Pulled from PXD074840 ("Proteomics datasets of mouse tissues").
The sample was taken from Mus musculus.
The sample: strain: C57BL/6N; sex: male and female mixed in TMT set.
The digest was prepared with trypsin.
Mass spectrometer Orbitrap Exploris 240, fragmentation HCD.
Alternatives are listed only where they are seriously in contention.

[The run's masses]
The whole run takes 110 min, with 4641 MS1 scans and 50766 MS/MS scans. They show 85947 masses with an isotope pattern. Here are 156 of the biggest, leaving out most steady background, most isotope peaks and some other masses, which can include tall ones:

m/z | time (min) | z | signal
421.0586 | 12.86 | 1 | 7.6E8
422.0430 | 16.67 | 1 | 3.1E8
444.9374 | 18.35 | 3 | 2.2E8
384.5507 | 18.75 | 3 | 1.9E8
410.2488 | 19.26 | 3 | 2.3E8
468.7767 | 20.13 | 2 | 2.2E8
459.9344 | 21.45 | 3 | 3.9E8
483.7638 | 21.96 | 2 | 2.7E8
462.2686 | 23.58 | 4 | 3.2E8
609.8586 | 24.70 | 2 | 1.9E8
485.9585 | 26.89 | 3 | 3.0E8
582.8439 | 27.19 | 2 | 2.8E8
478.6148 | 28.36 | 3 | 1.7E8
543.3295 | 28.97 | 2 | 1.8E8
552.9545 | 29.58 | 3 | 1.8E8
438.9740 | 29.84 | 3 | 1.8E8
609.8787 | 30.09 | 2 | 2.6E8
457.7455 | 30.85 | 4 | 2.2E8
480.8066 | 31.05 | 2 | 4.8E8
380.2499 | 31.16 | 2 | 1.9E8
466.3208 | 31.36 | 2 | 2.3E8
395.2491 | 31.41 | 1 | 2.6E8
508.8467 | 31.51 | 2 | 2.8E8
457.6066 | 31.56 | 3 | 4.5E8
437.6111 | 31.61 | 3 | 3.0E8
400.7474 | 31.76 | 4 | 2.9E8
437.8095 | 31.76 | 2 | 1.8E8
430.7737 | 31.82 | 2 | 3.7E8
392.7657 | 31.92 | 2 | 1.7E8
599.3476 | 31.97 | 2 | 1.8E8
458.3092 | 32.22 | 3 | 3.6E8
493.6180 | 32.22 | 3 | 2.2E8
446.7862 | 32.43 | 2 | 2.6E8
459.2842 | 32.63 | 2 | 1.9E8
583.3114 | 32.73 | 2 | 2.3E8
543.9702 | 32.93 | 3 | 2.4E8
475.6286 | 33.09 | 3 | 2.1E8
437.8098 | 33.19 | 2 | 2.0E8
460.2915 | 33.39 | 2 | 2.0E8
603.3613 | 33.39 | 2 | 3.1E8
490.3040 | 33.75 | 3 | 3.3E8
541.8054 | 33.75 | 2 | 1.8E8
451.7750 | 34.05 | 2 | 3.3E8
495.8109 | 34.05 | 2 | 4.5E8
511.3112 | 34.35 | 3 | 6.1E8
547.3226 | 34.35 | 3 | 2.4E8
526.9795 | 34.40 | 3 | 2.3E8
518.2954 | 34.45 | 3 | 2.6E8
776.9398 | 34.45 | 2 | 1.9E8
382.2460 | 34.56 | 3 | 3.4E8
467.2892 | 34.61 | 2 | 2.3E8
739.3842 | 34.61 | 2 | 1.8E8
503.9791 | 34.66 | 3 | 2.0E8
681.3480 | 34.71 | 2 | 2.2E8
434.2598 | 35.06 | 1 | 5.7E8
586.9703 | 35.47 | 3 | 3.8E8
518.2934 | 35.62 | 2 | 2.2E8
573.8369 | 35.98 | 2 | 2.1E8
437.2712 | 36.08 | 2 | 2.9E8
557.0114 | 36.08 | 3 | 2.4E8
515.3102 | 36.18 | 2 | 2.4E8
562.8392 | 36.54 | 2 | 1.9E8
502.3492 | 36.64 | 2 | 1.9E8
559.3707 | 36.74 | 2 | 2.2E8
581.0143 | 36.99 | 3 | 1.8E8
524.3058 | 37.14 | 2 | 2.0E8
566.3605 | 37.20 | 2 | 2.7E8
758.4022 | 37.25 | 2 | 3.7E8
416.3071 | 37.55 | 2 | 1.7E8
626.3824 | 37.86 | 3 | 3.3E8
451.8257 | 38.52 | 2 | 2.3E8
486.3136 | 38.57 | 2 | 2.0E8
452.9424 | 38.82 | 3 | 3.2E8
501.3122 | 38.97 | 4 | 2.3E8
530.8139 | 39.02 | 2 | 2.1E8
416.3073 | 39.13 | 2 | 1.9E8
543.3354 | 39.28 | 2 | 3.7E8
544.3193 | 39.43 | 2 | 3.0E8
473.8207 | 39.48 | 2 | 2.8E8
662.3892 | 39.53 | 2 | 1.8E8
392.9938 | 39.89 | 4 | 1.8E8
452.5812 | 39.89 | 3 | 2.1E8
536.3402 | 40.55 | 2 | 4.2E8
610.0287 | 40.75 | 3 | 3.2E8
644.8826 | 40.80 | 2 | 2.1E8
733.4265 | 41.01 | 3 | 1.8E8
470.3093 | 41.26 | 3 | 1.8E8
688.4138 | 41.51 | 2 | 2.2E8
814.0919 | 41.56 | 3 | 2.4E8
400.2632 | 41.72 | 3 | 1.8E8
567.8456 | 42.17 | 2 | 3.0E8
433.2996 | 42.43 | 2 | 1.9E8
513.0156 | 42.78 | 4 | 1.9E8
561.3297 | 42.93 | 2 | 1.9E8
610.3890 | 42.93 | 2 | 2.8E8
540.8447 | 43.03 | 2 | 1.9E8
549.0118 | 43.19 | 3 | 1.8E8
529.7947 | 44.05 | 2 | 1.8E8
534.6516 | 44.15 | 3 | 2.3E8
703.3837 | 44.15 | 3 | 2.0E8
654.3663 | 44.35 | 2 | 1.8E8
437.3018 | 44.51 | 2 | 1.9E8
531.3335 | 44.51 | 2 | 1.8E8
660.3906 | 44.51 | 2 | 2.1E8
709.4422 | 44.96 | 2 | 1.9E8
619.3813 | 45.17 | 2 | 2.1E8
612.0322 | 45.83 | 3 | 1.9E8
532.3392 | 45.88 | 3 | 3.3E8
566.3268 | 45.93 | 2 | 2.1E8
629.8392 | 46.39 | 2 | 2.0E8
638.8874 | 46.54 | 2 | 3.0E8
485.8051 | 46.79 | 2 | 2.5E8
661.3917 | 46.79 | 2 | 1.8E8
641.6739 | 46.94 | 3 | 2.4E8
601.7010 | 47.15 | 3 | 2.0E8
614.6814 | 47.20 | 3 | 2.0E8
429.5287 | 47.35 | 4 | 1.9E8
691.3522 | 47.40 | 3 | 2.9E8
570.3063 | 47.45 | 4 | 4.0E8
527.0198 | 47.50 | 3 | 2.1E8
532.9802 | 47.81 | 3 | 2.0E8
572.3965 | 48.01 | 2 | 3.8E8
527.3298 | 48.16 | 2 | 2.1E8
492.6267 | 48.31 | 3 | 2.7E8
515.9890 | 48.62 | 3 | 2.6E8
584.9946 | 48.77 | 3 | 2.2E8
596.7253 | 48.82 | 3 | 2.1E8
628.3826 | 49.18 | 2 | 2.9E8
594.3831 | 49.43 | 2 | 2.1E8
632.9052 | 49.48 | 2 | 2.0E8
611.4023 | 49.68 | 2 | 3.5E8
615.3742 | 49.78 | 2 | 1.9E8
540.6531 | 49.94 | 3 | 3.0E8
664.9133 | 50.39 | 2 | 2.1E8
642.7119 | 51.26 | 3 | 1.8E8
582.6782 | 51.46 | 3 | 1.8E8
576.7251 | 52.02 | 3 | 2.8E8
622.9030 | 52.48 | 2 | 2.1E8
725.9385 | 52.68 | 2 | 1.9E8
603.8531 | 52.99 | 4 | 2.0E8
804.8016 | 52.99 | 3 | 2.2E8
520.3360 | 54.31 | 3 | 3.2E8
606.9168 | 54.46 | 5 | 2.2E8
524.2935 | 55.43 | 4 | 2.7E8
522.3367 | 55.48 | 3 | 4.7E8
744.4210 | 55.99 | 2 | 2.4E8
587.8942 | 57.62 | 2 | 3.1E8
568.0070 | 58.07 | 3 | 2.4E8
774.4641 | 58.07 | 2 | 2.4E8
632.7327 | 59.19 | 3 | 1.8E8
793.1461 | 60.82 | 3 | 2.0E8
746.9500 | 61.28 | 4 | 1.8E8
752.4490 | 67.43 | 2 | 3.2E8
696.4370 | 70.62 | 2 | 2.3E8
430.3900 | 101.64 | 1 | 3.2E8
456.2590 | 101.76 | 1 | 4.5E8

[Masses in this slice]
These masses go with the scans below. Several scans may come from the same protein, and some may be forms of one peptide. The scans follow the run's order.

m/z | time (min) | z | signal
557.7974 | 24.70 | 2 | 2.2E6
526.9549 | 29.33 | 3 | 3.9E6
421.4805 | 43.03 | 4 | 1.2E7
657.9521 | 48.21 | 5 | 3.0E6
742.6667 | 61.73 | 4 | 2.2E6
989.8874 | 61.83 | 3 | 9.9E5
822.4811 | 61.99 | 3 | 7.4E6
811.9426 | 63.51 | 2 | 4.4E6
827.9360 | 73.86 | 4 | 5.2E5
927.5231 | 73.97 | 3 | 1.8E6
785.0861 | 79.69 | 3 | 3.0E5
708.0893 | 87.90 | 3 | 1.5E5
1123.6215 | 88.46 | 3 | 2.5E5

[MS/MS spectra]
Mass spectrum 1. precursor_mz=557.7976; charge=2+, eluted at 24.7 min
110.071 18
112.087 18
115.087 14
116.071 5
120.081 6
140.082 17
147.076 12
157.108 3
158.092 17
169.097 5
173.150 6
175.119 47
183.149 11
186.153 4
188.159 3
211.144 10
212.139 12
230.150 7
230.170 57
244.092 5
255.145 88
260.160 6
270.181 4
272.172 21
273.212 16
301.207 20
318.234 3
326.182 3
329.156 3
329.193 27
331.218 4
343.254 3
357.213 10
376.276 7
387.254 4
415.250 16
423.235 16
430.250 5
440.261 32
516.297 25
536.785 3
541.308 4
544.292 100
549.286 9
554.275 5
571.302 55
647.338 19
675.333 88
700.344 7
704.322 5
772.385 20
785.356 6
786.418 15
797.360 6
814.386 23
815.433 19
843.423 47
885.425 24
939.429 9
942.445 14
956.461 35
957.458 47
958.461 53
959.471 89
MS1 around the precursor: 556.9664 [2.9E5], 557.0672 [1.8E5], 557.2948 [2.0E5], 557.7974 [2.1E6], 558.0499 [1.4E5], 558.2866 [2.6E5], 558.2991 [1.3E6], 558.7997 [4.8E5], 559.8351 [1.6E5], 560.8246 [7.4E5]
Leading candidate: [+229.1629]-ANEMPAPR
How sure: high, 99%
Source protein: Sulfotransferase 1C2 (Sult1c2, Q9D939)
Identified fragments: R-NH3 immonium at 112.087; y1-H2O at 157.108; y1-NH3 at 158.092; internal PA at 169.097; y1 at 175.119; whole tag at 230.170; internal NE at 244.092; y2-NH3 at 255.145; y2 at 272.172; a1 at 273.212; b1 at 301.207; y3-NH3 at 326.182; a2 at 387.254; b2 at 415.250; y4-NH3 at 423.235; y4 at 440.261; a3 at 516.297; b3 at 544.292; precursor-NH3²⁺ at 549.286; y5-NH3 at 554.275; y5 at 571.302; a4 at 647.338; b4 at 675.333; y6 at 700.344; b5 at 772.385; y7-NH3 at 797.360; y7 at 814.386; a6 at 815.433; b6 at 843.423

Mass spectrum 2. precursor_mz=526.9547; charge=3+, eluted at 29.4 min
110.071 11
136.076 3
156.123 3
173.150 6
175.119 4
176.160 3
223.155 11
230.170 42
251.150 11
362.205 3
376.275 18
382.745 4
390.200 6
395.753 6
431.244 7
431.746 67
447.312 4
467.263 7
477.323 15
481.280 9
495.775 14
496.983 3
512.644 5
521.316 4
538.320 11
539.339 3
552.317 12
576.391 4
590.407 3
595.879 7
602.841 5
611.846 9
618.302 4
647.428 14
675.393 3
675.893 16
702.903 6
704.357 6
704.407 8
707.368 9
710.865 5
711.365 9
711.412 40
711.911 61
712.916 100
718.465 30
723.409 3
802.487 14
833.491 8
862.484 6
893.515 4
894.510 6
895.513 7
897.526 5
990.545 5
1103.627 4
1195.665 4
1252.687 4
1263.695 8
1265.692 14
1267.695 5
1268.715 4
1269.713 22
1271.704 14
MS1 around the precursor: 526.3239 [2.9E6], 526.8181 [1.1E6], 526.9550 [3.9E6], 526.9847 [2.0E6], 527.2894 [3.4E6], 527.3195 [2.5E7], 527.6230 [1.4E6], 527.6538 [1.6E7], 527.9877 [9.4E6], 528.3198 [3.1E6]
Leading candidate: no reliable match

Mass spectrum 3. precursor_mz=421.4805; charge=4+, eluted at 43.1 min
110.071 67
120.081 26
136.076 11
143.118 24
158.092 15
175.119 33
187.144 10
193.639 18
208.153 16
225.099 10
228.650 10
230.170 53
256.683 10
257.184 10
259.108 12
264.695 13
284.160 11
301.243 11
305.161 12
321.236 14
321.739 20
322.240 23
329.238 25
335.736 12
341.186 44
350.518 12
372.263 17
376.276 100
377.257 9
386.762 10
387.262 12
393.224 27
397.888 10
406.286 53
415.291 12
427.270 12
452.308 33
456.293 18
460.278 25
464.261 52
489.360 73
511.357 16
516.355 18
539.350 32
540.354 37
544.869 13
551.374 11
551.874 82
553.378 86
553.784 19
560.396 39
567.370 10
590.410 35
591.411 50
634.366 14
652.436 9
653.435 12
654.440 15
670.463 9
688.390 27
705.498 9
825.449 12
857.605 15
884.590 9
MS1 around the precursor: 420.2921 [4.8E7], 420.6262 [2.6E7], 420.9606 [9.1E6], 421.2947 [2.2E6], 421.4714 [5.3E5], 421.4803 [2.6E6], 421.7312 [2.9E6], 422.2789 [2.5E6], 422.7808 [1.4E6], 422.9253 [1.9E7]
Leading candidate: [+229.1629]-VMLDHSHGLAAFR
How sure: high, 99%
Source protein: Gamma-glutamylaminecyclotransferase (Ggact, Q923B0)
Identified fragments: H immonium at 110.071; F immonium at 120.081; y1-NH3 at 158.092; y1 at 175.119; whole tag at 230.170; a1 at 301.243; y2-NH3 at 305.161; b1 at 329.238; b7³⁺ at 350.518; y3 at 393.224; b2 at 460.278; y4 at 464.261; b8²⁺ at 553.784; y6 at 634.366; b4 at 688.390; b5 at 825.449

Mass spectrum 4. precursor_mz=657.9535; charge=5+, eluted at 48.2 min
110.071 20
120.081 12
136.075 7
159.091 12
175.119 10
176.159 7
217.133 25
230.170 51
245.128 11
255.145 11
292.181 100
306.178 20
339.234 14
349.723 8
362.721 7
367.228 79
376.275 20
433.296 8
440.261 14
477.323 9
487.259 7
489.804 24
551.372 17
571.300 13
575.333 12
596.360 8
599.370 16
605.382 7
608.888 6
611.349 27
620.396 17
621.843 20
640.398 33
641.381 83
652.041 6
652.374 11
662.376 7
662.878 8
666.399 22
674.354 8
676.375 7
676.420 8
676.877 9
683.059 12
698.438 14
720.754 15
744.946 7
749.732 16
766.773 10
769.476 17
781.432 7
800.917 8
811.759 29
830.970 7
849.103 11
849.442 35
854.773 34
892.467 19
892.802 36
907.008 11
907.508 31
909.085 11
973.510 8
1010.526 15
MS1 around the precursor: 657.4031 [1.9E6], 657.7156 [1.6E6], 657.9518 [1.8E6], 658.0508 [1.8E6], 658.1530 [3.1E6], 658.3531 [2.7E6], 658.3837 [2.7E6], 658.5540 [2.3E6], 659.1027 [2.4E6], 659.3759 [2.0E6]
Relative to scan 1, this peptide measures about 2171.15 Da heavier. The peaks in common include that scan's y1, y4 and y5.
Leading candidate: [+229.1629]-HPFIEWARPPQPSGVDK[+229.1629]ANEMPAPR
How sure: high, 99%
Source protein: Sulfotransferase 1C2 (Sult1c2, Q9D939)
Identified fragments: H immonium at 110.071; F immonium at 120.081; W immonium at 159.091; y1 at 175.119; whole tag at 230.170; y2-NH3 at 255.145; b3²⁺ at 306.178; a1 at 339.234; b4²⁺ at 362.721; b1 at 367.228; y4 at 440.261; y5 at 571.300; b3 at 611.349; y9²⁺ at 621.843; y19³⁺ at 749.732; y13²⁺ at 800.917; y20³⁺ at 811.759; y14²⁺ at 849.442; y21³⁺ at 854.773; y22³⁺ at 892.467; y22³⁺ M+1 at 892.802; y17²⁺ at 1010.526

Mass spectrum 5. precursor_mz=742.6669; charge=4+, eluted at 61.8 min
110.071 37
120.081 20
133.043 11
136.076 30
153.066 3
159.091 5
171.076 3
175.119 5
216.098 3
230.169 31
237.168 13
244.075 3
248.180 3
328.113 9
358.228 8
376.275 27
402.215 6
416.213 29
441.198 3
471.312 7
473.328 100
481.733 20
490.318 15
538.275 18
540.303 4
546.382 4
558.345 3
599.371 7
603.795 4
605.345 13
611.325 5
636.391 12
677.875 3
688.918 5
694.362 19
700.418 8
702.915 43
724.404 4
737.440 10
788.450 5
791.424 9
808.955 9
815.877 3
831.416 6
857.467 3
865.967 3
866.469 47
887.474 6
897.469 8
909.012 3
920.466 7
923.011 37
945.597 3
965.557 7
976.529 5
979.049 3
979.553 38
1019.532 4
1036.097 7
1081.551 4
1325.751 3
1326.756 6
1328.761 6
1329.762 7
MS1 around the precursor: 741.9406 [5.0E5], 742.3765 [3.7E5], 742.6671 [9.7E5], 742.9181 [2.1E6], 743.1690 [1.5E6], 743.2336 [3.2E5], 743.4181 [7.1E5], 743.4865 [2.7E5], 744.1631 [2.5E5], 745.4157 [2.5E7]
Leading candidate: [+229.1629]-QIQTFEAK[+229.1629]PDDLLIC[+57.0215]TYPK[+229.1629]
How sure: high, 99%
Source protein: Sulfotransferase 1C2 (Sult1c2, Q9D939)
Identified fragments: F immonium at 120.081; C(cam) immonium at 133.043; Y immonium at 136.076; whole tag at 230.169; y2²⁺ at 237.168; internal PDD at 328.113; b1 at 358.228; y1 at 376.275; internal PDDL at 441.198; b2 at 471.312; y2 at 473.328; internal EAK[+229.1629] at 558.345; b3 at 599.371; y3 at 636.391; b4 at 700.418; b8²⁺ at 702.915; y4 at 737.440; b10²⁺ at 808.955; b11-H2O²⁺ at 857.467; b11²⁺ at 866.469; y5 at 897.469; b12²⁺ at 923.011; b6 at 976.529; b13²⁺ at 979.553; b14²⁺ at 1036.097

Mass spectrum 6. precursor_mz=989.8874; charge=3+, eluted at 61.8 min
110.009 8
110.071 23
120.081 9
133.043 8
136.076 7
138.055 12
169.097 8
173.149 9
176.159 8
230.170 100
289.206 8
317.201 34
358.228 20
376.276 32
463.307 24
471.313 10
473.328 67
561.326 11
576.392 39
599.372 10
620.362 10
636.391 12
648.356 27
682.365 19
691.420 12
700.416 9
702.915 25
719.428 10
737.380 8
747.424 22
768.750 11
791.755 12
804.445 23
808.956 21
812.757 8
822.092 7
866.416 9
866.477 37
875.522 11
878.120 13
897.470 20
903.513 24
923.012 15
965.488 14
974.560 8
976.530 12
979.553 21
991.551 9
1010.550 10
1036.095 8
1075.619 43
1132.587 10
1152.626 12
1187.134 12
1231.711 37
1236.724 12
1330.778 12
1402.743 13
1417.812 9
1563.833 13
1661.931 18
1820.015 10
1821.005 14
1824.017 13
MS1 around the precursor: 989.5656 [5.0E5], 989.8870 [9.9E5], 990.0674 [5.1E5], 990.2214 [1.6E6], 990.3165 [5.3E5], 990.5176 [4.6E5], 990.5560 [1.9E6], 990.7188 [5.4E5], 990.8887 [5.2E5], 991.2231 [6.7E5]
The same neutral mass as scan 5, at another charge and at about the same time. Recurring here: scan 5's b11²⁺, b12²⁺, b13²⁺, b14²⁺, y1, y2, y3 and y5.
Leading candidate: [+229.1629]-QIQTFEAK[+229.1629]PDDLLIC[+57.0215]TYPK[+229.1629]
How sure: high, 99%
Source protein: Sulfotransferase 1C2 (Sult1c2, Q9D939)
Identified fragments: F immonium at 120.081; C(cam) immonium at 133.043; Y immonium at 136.076; whole tag at 230.170; b1 at 358.228; y1 at 376.276; b2 at 471.313; y2 at 473.328; b3 at 599.372; y3 at 636.391; b4 at 700.416; b8²⁺ at 702.915; y4-H2O at 719.428; b10²⁺ at 808.956; b11²⁺ at 866.477; y5 at 897.470; b12²⁺ at 923.012; b6 at 976.530; b13²⁺ at 979.553; y6 at 1010.550; b14²⁺ at 1036.095; y8 at 1236.724; y11 at 1563.833

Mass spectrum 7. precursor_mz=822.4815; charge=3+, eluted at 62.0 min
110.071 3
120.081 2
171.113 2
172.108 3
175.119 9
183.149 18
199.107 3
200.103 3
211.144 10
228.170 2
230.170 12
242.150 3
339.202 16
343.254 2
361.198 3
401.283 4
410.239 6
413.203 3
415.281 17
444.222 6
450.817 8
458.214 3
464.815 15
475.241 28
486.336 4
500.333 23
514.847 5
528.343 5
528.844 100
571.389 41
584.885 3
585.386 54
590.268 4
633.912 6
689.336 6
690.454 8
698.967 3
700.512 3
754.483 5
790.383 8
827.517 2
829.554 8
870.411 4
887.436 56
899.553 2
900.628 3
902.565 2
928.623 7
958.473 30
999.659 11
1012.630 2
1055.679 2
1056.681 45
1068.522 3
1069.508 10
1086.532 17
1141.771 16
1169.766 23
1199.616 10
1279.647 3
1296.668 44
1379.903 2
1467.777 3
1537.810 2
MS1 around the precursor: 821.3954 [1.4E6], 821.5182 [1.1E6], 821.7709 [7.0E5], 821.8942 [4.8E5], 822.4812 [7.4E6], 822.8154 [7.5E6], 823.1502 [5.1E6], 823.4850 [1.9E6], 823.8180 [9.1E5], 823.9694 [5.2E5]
Leading candidate: [+229.1629]-LK[+229.1629]EVAGIPLQAPTVDNWR
How sure: high, 99%
Source protein: Sulfotransferase 1C2 (Sult1c2, Q9D939)
Identified fragments: internal VA at 171.113; internal QA-CO at 172.108; y1 at 175.119; internal IP-CO at 183.149; internal PT at 199.107; internal QA at 200.103; internal IP at 211.144; whole tag at 230.170; internal LQ at 242.150; internal PLQ at 339.202; b1 at 343.254; y2 at 361.198; internal PLQA at 410.239; internal PTVD at 413.203; b3²⁺ at 415.281; y7²⁺ at 444.222; y3-NH3 at 458.214; b4²⁺ at 464.815; y3 at 475.241; b5²⁺ at 500.333; b6²⁺ at 528.844; b7²⁺ at 585.386; y4 at 590.268; b8²⁺ at 633.912; y5 at 689.336; b9²⁺ at 690.454; b2 at 700.512; b10²⁺ at 754.483; y6 at 790.383; b3 at 829.554; y7-NH3 at 870.411; y7 at 887.436; a4 at 900.628; b4 at 928.623; y8 at 958.473; b5 at 999.659; b6 at 1056.681; y9-H2O at 1068.522; y9-NH3 at 1069.508; y9 at 1086.532; a7 at 1141.771; b7 at 1169.766; y10 at 1199.616; y11-NH3 at 1279.647; y11 at 1296.668; b9 at 1379.903; y14 at 1537.810

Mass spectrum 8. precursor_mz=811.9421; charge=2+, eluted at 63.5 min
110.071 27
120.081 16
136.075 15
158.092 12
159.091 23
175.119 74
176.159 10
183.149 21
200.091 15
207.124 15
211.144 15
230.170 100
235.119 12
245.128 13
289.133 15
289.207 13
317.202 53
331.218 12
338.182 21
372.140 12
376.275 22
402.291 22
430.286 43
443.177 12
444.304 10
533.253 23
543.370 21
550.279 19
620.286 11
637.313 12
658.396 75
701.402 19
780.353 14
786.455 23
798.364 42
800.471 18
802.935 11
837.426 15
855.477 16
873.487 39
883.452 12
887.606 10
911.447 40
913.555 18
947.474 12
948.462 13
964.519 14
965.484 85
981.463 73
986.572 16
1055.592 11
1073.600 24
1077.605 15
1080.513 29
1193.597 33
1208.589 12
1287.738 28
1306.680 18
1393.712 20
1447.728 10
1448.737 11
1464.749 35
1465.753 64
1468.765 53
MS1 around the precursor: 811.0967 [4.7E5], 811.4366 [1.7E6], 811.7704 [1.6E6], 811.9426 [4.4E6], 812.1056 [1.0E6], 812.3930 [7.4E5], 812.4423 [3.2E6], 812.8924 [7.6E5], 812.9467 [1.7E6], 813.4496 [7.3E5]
Leading candidate: [+229.1629]-SILDQSISPFMR
How sure: high, 99%
Source protein: Sulfotransferase 1C2 (Sult1c2, Q9D939)
Identified fragments: F immonium at 120.081; y1-NH3 at 158.092; y1 at 175.119; whole tag at 230.170; internal PF at 245.128; y2-NH3 at 289.133; a1 at 289.207; b1 at 317.202; a2 at 402.291; b2 at 430.286; y4-NH3 at 533.253; b3 at 543.370; y4 at 550.279; y5-NH3 at 620.286; y5 at 637.313; b4 at 658.396; b5 at 786.455; precursor-H2O²⁺ at 802.935; y7 at 837.426; b6-H2O at 855.477; b6 at 873.487; y8-H2O at 947.474; y8-NH3 at 948.462; y8 at 965.484; b7 at 986.572; b8-H2O at 1055.592; b8 at 1073.600; y9 at 1080.513; y10 at 1193.597; y11 at 1306.680

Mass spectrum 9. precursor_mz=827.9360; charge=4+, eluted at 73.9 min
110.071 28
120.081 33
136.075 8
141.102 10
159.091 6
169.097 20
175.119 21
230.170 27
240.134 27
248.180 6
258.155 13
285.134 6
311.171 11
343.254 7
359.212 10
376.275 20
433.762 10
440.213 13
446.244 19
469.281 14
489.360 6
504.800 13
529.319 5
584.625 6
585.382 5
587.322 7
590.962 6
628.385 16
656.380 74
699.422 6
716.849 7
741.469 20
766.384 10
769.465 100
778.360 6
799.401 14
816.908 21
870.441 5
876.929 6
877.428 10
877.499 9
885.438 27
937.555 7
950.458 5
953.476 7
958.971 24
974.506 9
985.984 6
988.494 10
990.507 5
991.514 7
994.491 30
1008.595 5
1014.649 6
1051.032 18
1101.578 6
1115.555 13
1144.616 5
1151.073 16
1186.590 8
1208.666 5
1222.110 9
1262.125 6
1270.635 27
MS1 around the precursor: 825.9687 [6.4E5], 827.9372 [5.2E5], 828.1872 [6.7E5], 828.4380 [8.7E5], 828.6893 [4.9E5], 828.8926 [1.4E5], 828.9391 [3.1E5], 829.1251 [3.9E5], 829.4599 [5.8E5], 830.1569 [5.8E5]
Leading candidate: [+229.1629]-ESPLLPAAAELAFHTVNC[+57.0215]SALNAEELRR
How sure: high, 99%
Source protein: DnaJ heat shock protein family (Hsp40) member C13 (Dnajc13, D4AFX7)
Identified fragments: H immonium at 110.071; F immonium at 120.081; internal PA-CO at 141.102; internal PA at 169.097; y1 at 175.119; whole tag at 230.170; internal PAA at 240.134; internal FH at 285.134; internal PAAA at 311.171; b1 at 359.212; internal PAAAE at 440.213; b2 at 446.244; a4 at 628.385; b4 at 656.380; y12²⁺ at 716.849; a5 at 741.469; y13²⁺ at 766.384; b5 at 769.465; y14²⁺ at 816.908; y7-NH3 at 870.441; y15-NH3²⁺ at 876.929; y15-NH3²⁺ M+1 at 877.428; y15²⁺ at 885.438; b7 at 937.555; y16-NH3²⁺ at 950.458; y16²⁺ at 958.971; y17-NH3²⁺ at 985.984; y17²⁺ at 994.491; b8 at 1008.595; y18²⁺ at 1051.032; y19²⁺ at 1115.555; y20²⁺ at 1151.073; y21²⁺ at 1186.590; b10 at 1208.666; y22²⁺ at 1222.110; y23-NH3²⁺ at 1262.125; y23²⁺ at 1270.635

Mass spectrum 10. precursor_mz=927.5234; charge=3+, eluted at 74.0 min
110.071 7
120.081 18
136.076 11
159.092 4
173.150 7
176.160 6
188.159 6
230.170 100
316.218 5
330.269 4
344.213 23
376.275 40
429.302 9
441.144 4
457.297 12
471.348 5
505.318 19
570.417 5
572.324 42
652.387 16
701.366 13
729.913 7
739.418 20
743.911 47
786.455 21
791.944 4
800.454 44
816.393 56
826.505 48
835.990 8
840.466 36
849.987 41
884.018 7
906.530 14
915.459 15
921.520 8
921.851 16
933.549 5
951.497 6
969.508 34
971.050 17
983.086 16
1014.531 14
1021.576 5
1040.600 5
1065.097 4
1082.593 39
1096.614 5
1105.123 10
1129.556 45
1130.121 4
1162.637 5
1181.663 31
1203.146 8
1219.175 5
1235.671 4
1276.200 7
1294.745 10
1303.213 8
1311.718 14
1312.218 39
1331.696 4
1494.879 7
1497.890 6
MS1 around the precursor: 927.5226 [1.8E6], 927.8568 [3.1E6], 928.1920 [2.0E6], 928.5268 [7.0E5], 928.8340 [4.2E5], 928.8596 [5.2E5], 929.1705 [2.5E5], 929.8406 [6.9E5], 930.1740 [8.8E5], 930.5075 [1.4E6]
Leading candidate: [+229.1629]-NLDEDVVDK[+229.1629]IVLETSFEK[+229.1629]
How sure: high, 99%
Source protein: Sulfotransferase 1C2 (Sult1c2, Q9D939)
Identified fragments: F immonium at 120.081; whole tag at 230.170; a1 at 316.218; b1 at 344.213; y1 at 376.275; a2 at 429.302; b2 at 457.297; internal K[+229.1629]I at 471.348; y2 at 505.318; internal K[+229.1629]IV at 570.417; b3 at 572.324; y3 at 652.387; b4 at 701.366; y4 at 739.418; b9²⁺ at 743.911; b10-NH3²⁺ at 791.944; b10²⁺ at 800.454; b5 at 816.393; y10²⁺ at 826.505; y5 at 840.466; b11²⁺ at 849.987; y11²⁺ at 884.018; b12²⁺ at 906.530; b6 at 915.459; precursor-H2O³⁺ at 921.520; precursor-NH3³⁺ at 921.851; y12²⁺ at 933.549; y6-H2O at 951.497; y6 at 969.508; b13²⁺ at 971.050; y13²⁺ at 983.086; b7 at 1014.531; b14²⁺ at 1021.576; y14²⁺ at 1040.600; b15²⁺ at 1065.097; y7 at 1082.593; y15-NH3²⁺ at 1096.614; y15²⁺ at 1105.123; b8 at 1129.556; b16-NH3²⁺ at 1130.121; y16²⁺ at 1162.637; y8 at 1181.663; b17²⁺ at 1203.146; y17²⁺ at 1219.175; y9 at 1294.745

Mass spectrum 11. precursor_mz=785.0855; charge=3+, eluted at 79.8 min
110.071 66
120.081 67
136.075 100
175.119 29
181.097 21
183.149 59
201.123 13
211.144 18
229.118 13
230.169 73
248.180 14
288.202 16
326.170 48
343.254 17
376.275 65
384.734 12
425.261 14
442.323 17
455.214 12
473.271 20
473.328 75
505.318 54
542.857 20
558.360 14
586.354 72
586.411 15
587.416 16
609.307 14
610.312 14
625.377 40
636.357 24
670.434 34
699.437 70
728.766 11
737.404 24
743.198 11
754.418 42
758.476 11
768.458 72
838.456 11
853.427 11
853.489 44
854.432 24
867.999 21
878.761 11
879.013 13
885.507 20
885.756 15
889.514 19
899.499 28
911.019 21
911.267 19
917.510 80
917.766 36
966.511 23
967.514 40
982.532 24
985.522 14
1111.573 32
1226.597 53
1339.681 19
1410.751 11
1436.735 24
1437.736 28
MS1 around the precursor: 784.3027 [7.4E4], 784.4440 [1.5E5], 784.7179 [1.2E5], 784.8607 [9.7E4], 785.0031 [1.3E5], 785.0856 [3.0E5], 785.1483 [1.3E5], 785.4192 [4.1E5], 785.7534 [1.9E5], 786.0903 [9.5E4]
Leading candidate: [+229.1629]-WGLLSMPIDEEVESLHLR
How sure: high, 99%
Source protein: DnaJ heat shock protein family (Hsp40) member C13 (Dnajc13, D4AFX7)
Identified fragments: H immonium at 110.071; y1 at 175.119; whole tag at 230.169; y2 at 288.202; internal PID at 326.170; y3 at 425.261; internal PIDE at 455.214; b2 at 473.271; a3 at 558.360; b3 at 586.354; y5 at 625.377; b4 at 699.437; y6 at 754.418; b5-H2O at 768.458; y7 at 853.489; a6 at 889.514; b6-H2O at 899.499; b6 at 917.510; y8 at 982.532; y9 at 1111.573; y10 at 1226.597; y11 at 1339.681; y12 at 1436.735; y12 M+1 at 1437.736

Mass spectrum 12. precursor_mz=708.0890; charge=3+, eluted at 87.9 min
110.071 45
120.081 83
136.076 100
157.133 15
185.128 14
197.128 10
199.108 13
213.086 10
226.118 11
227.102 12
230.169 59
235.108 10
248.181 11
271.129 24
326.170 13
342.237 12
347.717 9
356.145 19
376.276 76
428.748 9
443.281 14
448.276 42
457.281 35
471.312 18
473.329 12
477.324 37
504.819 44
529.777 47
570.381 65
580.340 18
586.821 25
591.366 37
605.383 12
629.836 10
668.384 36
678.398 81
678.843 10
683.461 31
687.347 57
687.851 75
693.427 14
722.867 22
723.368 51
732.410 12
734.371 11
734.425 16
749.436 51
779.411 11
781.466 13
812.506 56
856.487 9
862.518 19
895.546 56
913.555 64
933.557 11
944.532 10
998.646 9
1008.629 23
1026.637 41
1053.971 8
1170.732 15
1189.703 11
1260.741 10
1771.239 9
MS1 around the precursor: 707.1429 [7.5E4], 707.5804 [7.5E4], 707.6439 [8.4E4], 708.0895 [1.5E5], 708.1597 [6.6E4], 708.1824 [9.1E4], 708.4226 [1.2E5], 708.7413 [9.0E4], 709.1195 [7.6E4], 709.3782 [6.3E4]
Leading candidate: [+229.1629]-QLVLETLYALASNTK[+229.1629]
How sure: high, 99%
Source protein: DnaJ heat shock protein family (Hsp40) member C13 (Dnajc13, D4AFX7)
Identified fragments: Y immonium at 136.076; internal AL-CO at 157.133; internal AL at 185.128; whole tag at 230.169; internal YA at 235.108; y1 at 376.276; b2 at 471.312; y2 at 477.324; b3 at 570.381; y3 at 591.366; y4 at 678.398; b4 at 683.461; y5-NH3 at 732.410; y5 at 749.436; b5 at 812.506; y6 at 862.518; b6-H2O at 895.546; b6 at 913.555; y7 at 933.557; a7 at 998.646; b7-H2O at 1008.629; b7 at 1026.637; b8 at 1189.703; b9 at 1260.741

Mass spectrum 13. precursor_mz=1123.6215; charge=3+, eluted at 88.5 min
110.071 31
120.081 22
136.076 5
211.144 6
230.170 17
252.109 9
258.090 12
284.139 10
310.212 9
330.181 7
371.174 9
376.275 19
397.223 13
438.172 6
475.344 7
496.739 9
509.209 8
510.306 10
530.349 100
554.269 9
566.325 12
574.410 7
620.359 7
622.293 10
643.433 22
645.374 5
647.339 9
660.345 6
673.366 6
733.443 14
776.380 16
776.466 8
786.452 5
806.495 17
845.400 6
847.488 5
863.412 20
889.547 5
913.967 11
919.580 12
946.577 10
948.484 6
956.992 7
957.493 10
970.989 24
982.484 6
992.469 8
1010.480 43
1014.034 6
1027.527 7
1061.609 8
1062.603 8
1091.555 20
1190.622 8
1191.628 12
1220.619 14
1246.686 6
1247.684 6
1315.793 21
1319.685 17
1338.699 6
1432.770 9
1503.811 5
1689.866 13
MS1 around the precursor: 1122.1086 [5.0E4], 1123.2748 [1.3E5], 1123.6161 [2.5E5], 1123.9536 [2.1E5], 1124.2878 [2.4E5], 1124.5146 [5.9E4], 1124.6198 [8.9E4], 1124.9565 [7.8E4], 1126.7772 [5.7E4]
Leading candidate: [+229.1629]-GC[+57.0215]TVESFPLVIAGEHNIPWLLYLPGK[+229.1629]
How sure: high, 99%
Source protein: Gamma-glutamylaminecyclotransferase (Ggact, Q923B0)
Identified fragments: H immonium at 110.071; F immonium at 120.081; Y immonium at 136.076; internal PL at 211.144; whole tag at 230.170; internal HN at 252.109; internal PW at 284.139; internal PLV at 310.212; y1 at 376.275; internal IPW at 397.223; internal GEHN at 438.172; internal IPWL at 510.306; y3 at 530.349; y4 at 643.433; b4 at 647.339; internal PWLLY at 673.366; b5 at 776.380; internal PWLLYL at 786.452; y5 at 806.495; b6-H2O at 845.400; b6 at 863.412; b15²⁺ at 913.967; y6 at 919.580; b16²⁺ at 970.989; a7 at 982.484; b7-H2O at 992.469; b7 at 1010.480; b17²⁺ at 1027.527; b9 at 1220.619; y9 at 1315.793; b10 at 1319.685; b11 at 1432.770; b12 at 1503.811; b14 at 1689.866
Probably co-isolated: [+229.1629]-GLYGINEDVFLSVPC[+57.0215]ILGQNGISDVVK[+229.1629] (3+, m/z 1122.28): y2 at 475.344; y3 at 574.410; b4 at 620.359; b5 at 733.443; y5 at 776.466; b6 at 847.488; y7 at 946.577; b8 at 1091.555; b9 at 1190.622

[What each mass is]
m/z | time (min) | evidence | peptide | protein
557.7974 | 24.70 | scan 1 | [+229.1629]-ANEMPAPR | Sult1c2
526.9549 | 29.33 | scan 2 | no label | -
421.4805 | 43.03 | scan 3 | [+229.1629]-VMLDHSHGLAAFR | Ggact
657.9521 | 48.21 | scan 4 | [+229.1629]-HPFIEWARPPQPSGVDK[+229.1629]ANEMPAPR | Sult1c2
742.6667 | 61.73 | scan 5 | [+229.1629]-QIQTFEAK[+229.1629]PDDLLIC[+57.0215]TYPK[+229.1629] | Sult1c2
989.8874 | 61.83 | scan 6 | [+229.1629]-QIQTFEAK[+229.1629]PDDLLIC[+57.0215]TYPK[+229.1629] | Sult1c2
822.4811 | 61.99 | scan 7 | [+229.1629]-LK[+229.1629]EVAGIPLQAPTVDNWR | Sult1c2
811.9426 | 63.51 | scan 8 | [+229.1629]-SILDQSISPFMR | Sult1c2
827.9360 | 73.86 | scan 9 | [+229.1629]-ESPLLPAAAELAFHTVNC[+57.0215]SALNAEELRR | Dnajc13
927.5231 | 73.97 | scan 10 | [+229.1629]-NLDEDVVDK[+229.1629]IVLETSFEK[+229.1629] | Sult1c2
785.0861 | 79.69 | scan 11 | [+229.1629]-WGLLSMPIDEEVESLHLR | Dnajc13
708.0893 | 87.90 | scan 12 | [+229.1629]-QLVLETLYALASNTK[+229.1629] | Dnajc13
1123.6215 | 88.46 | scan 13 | [+229.1629]-GC[+57.0215]TVESFPLVIAGEHNIPWLLYLPGK[+229.1629] | Ggact

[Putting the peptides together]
- Scans 1, 4, 5, 6, 7, 8 and 10: 6 peptides of Sulfotransferase 1C2 (Sult1c2, Q9D939). These scans cover residues 13-49, 80-104, 215-232 and 247-258 of its 296 residues.
- Scans 3 and 13: 2 peptides of Gamma-glutamylaminecyclotransferase (Ggact, Q923B0). These scans cover residues 19-31 and 34-59 of its 149 residues.
- Scans 9, 11 and 12: 3 peptides of DnaJ heat shock protein family (Hsp40) member C13 (Dnajc13, D4AFX7). These scans cover residues 343-360, 1420-1447 and 1836-1850 of its 2248 residues.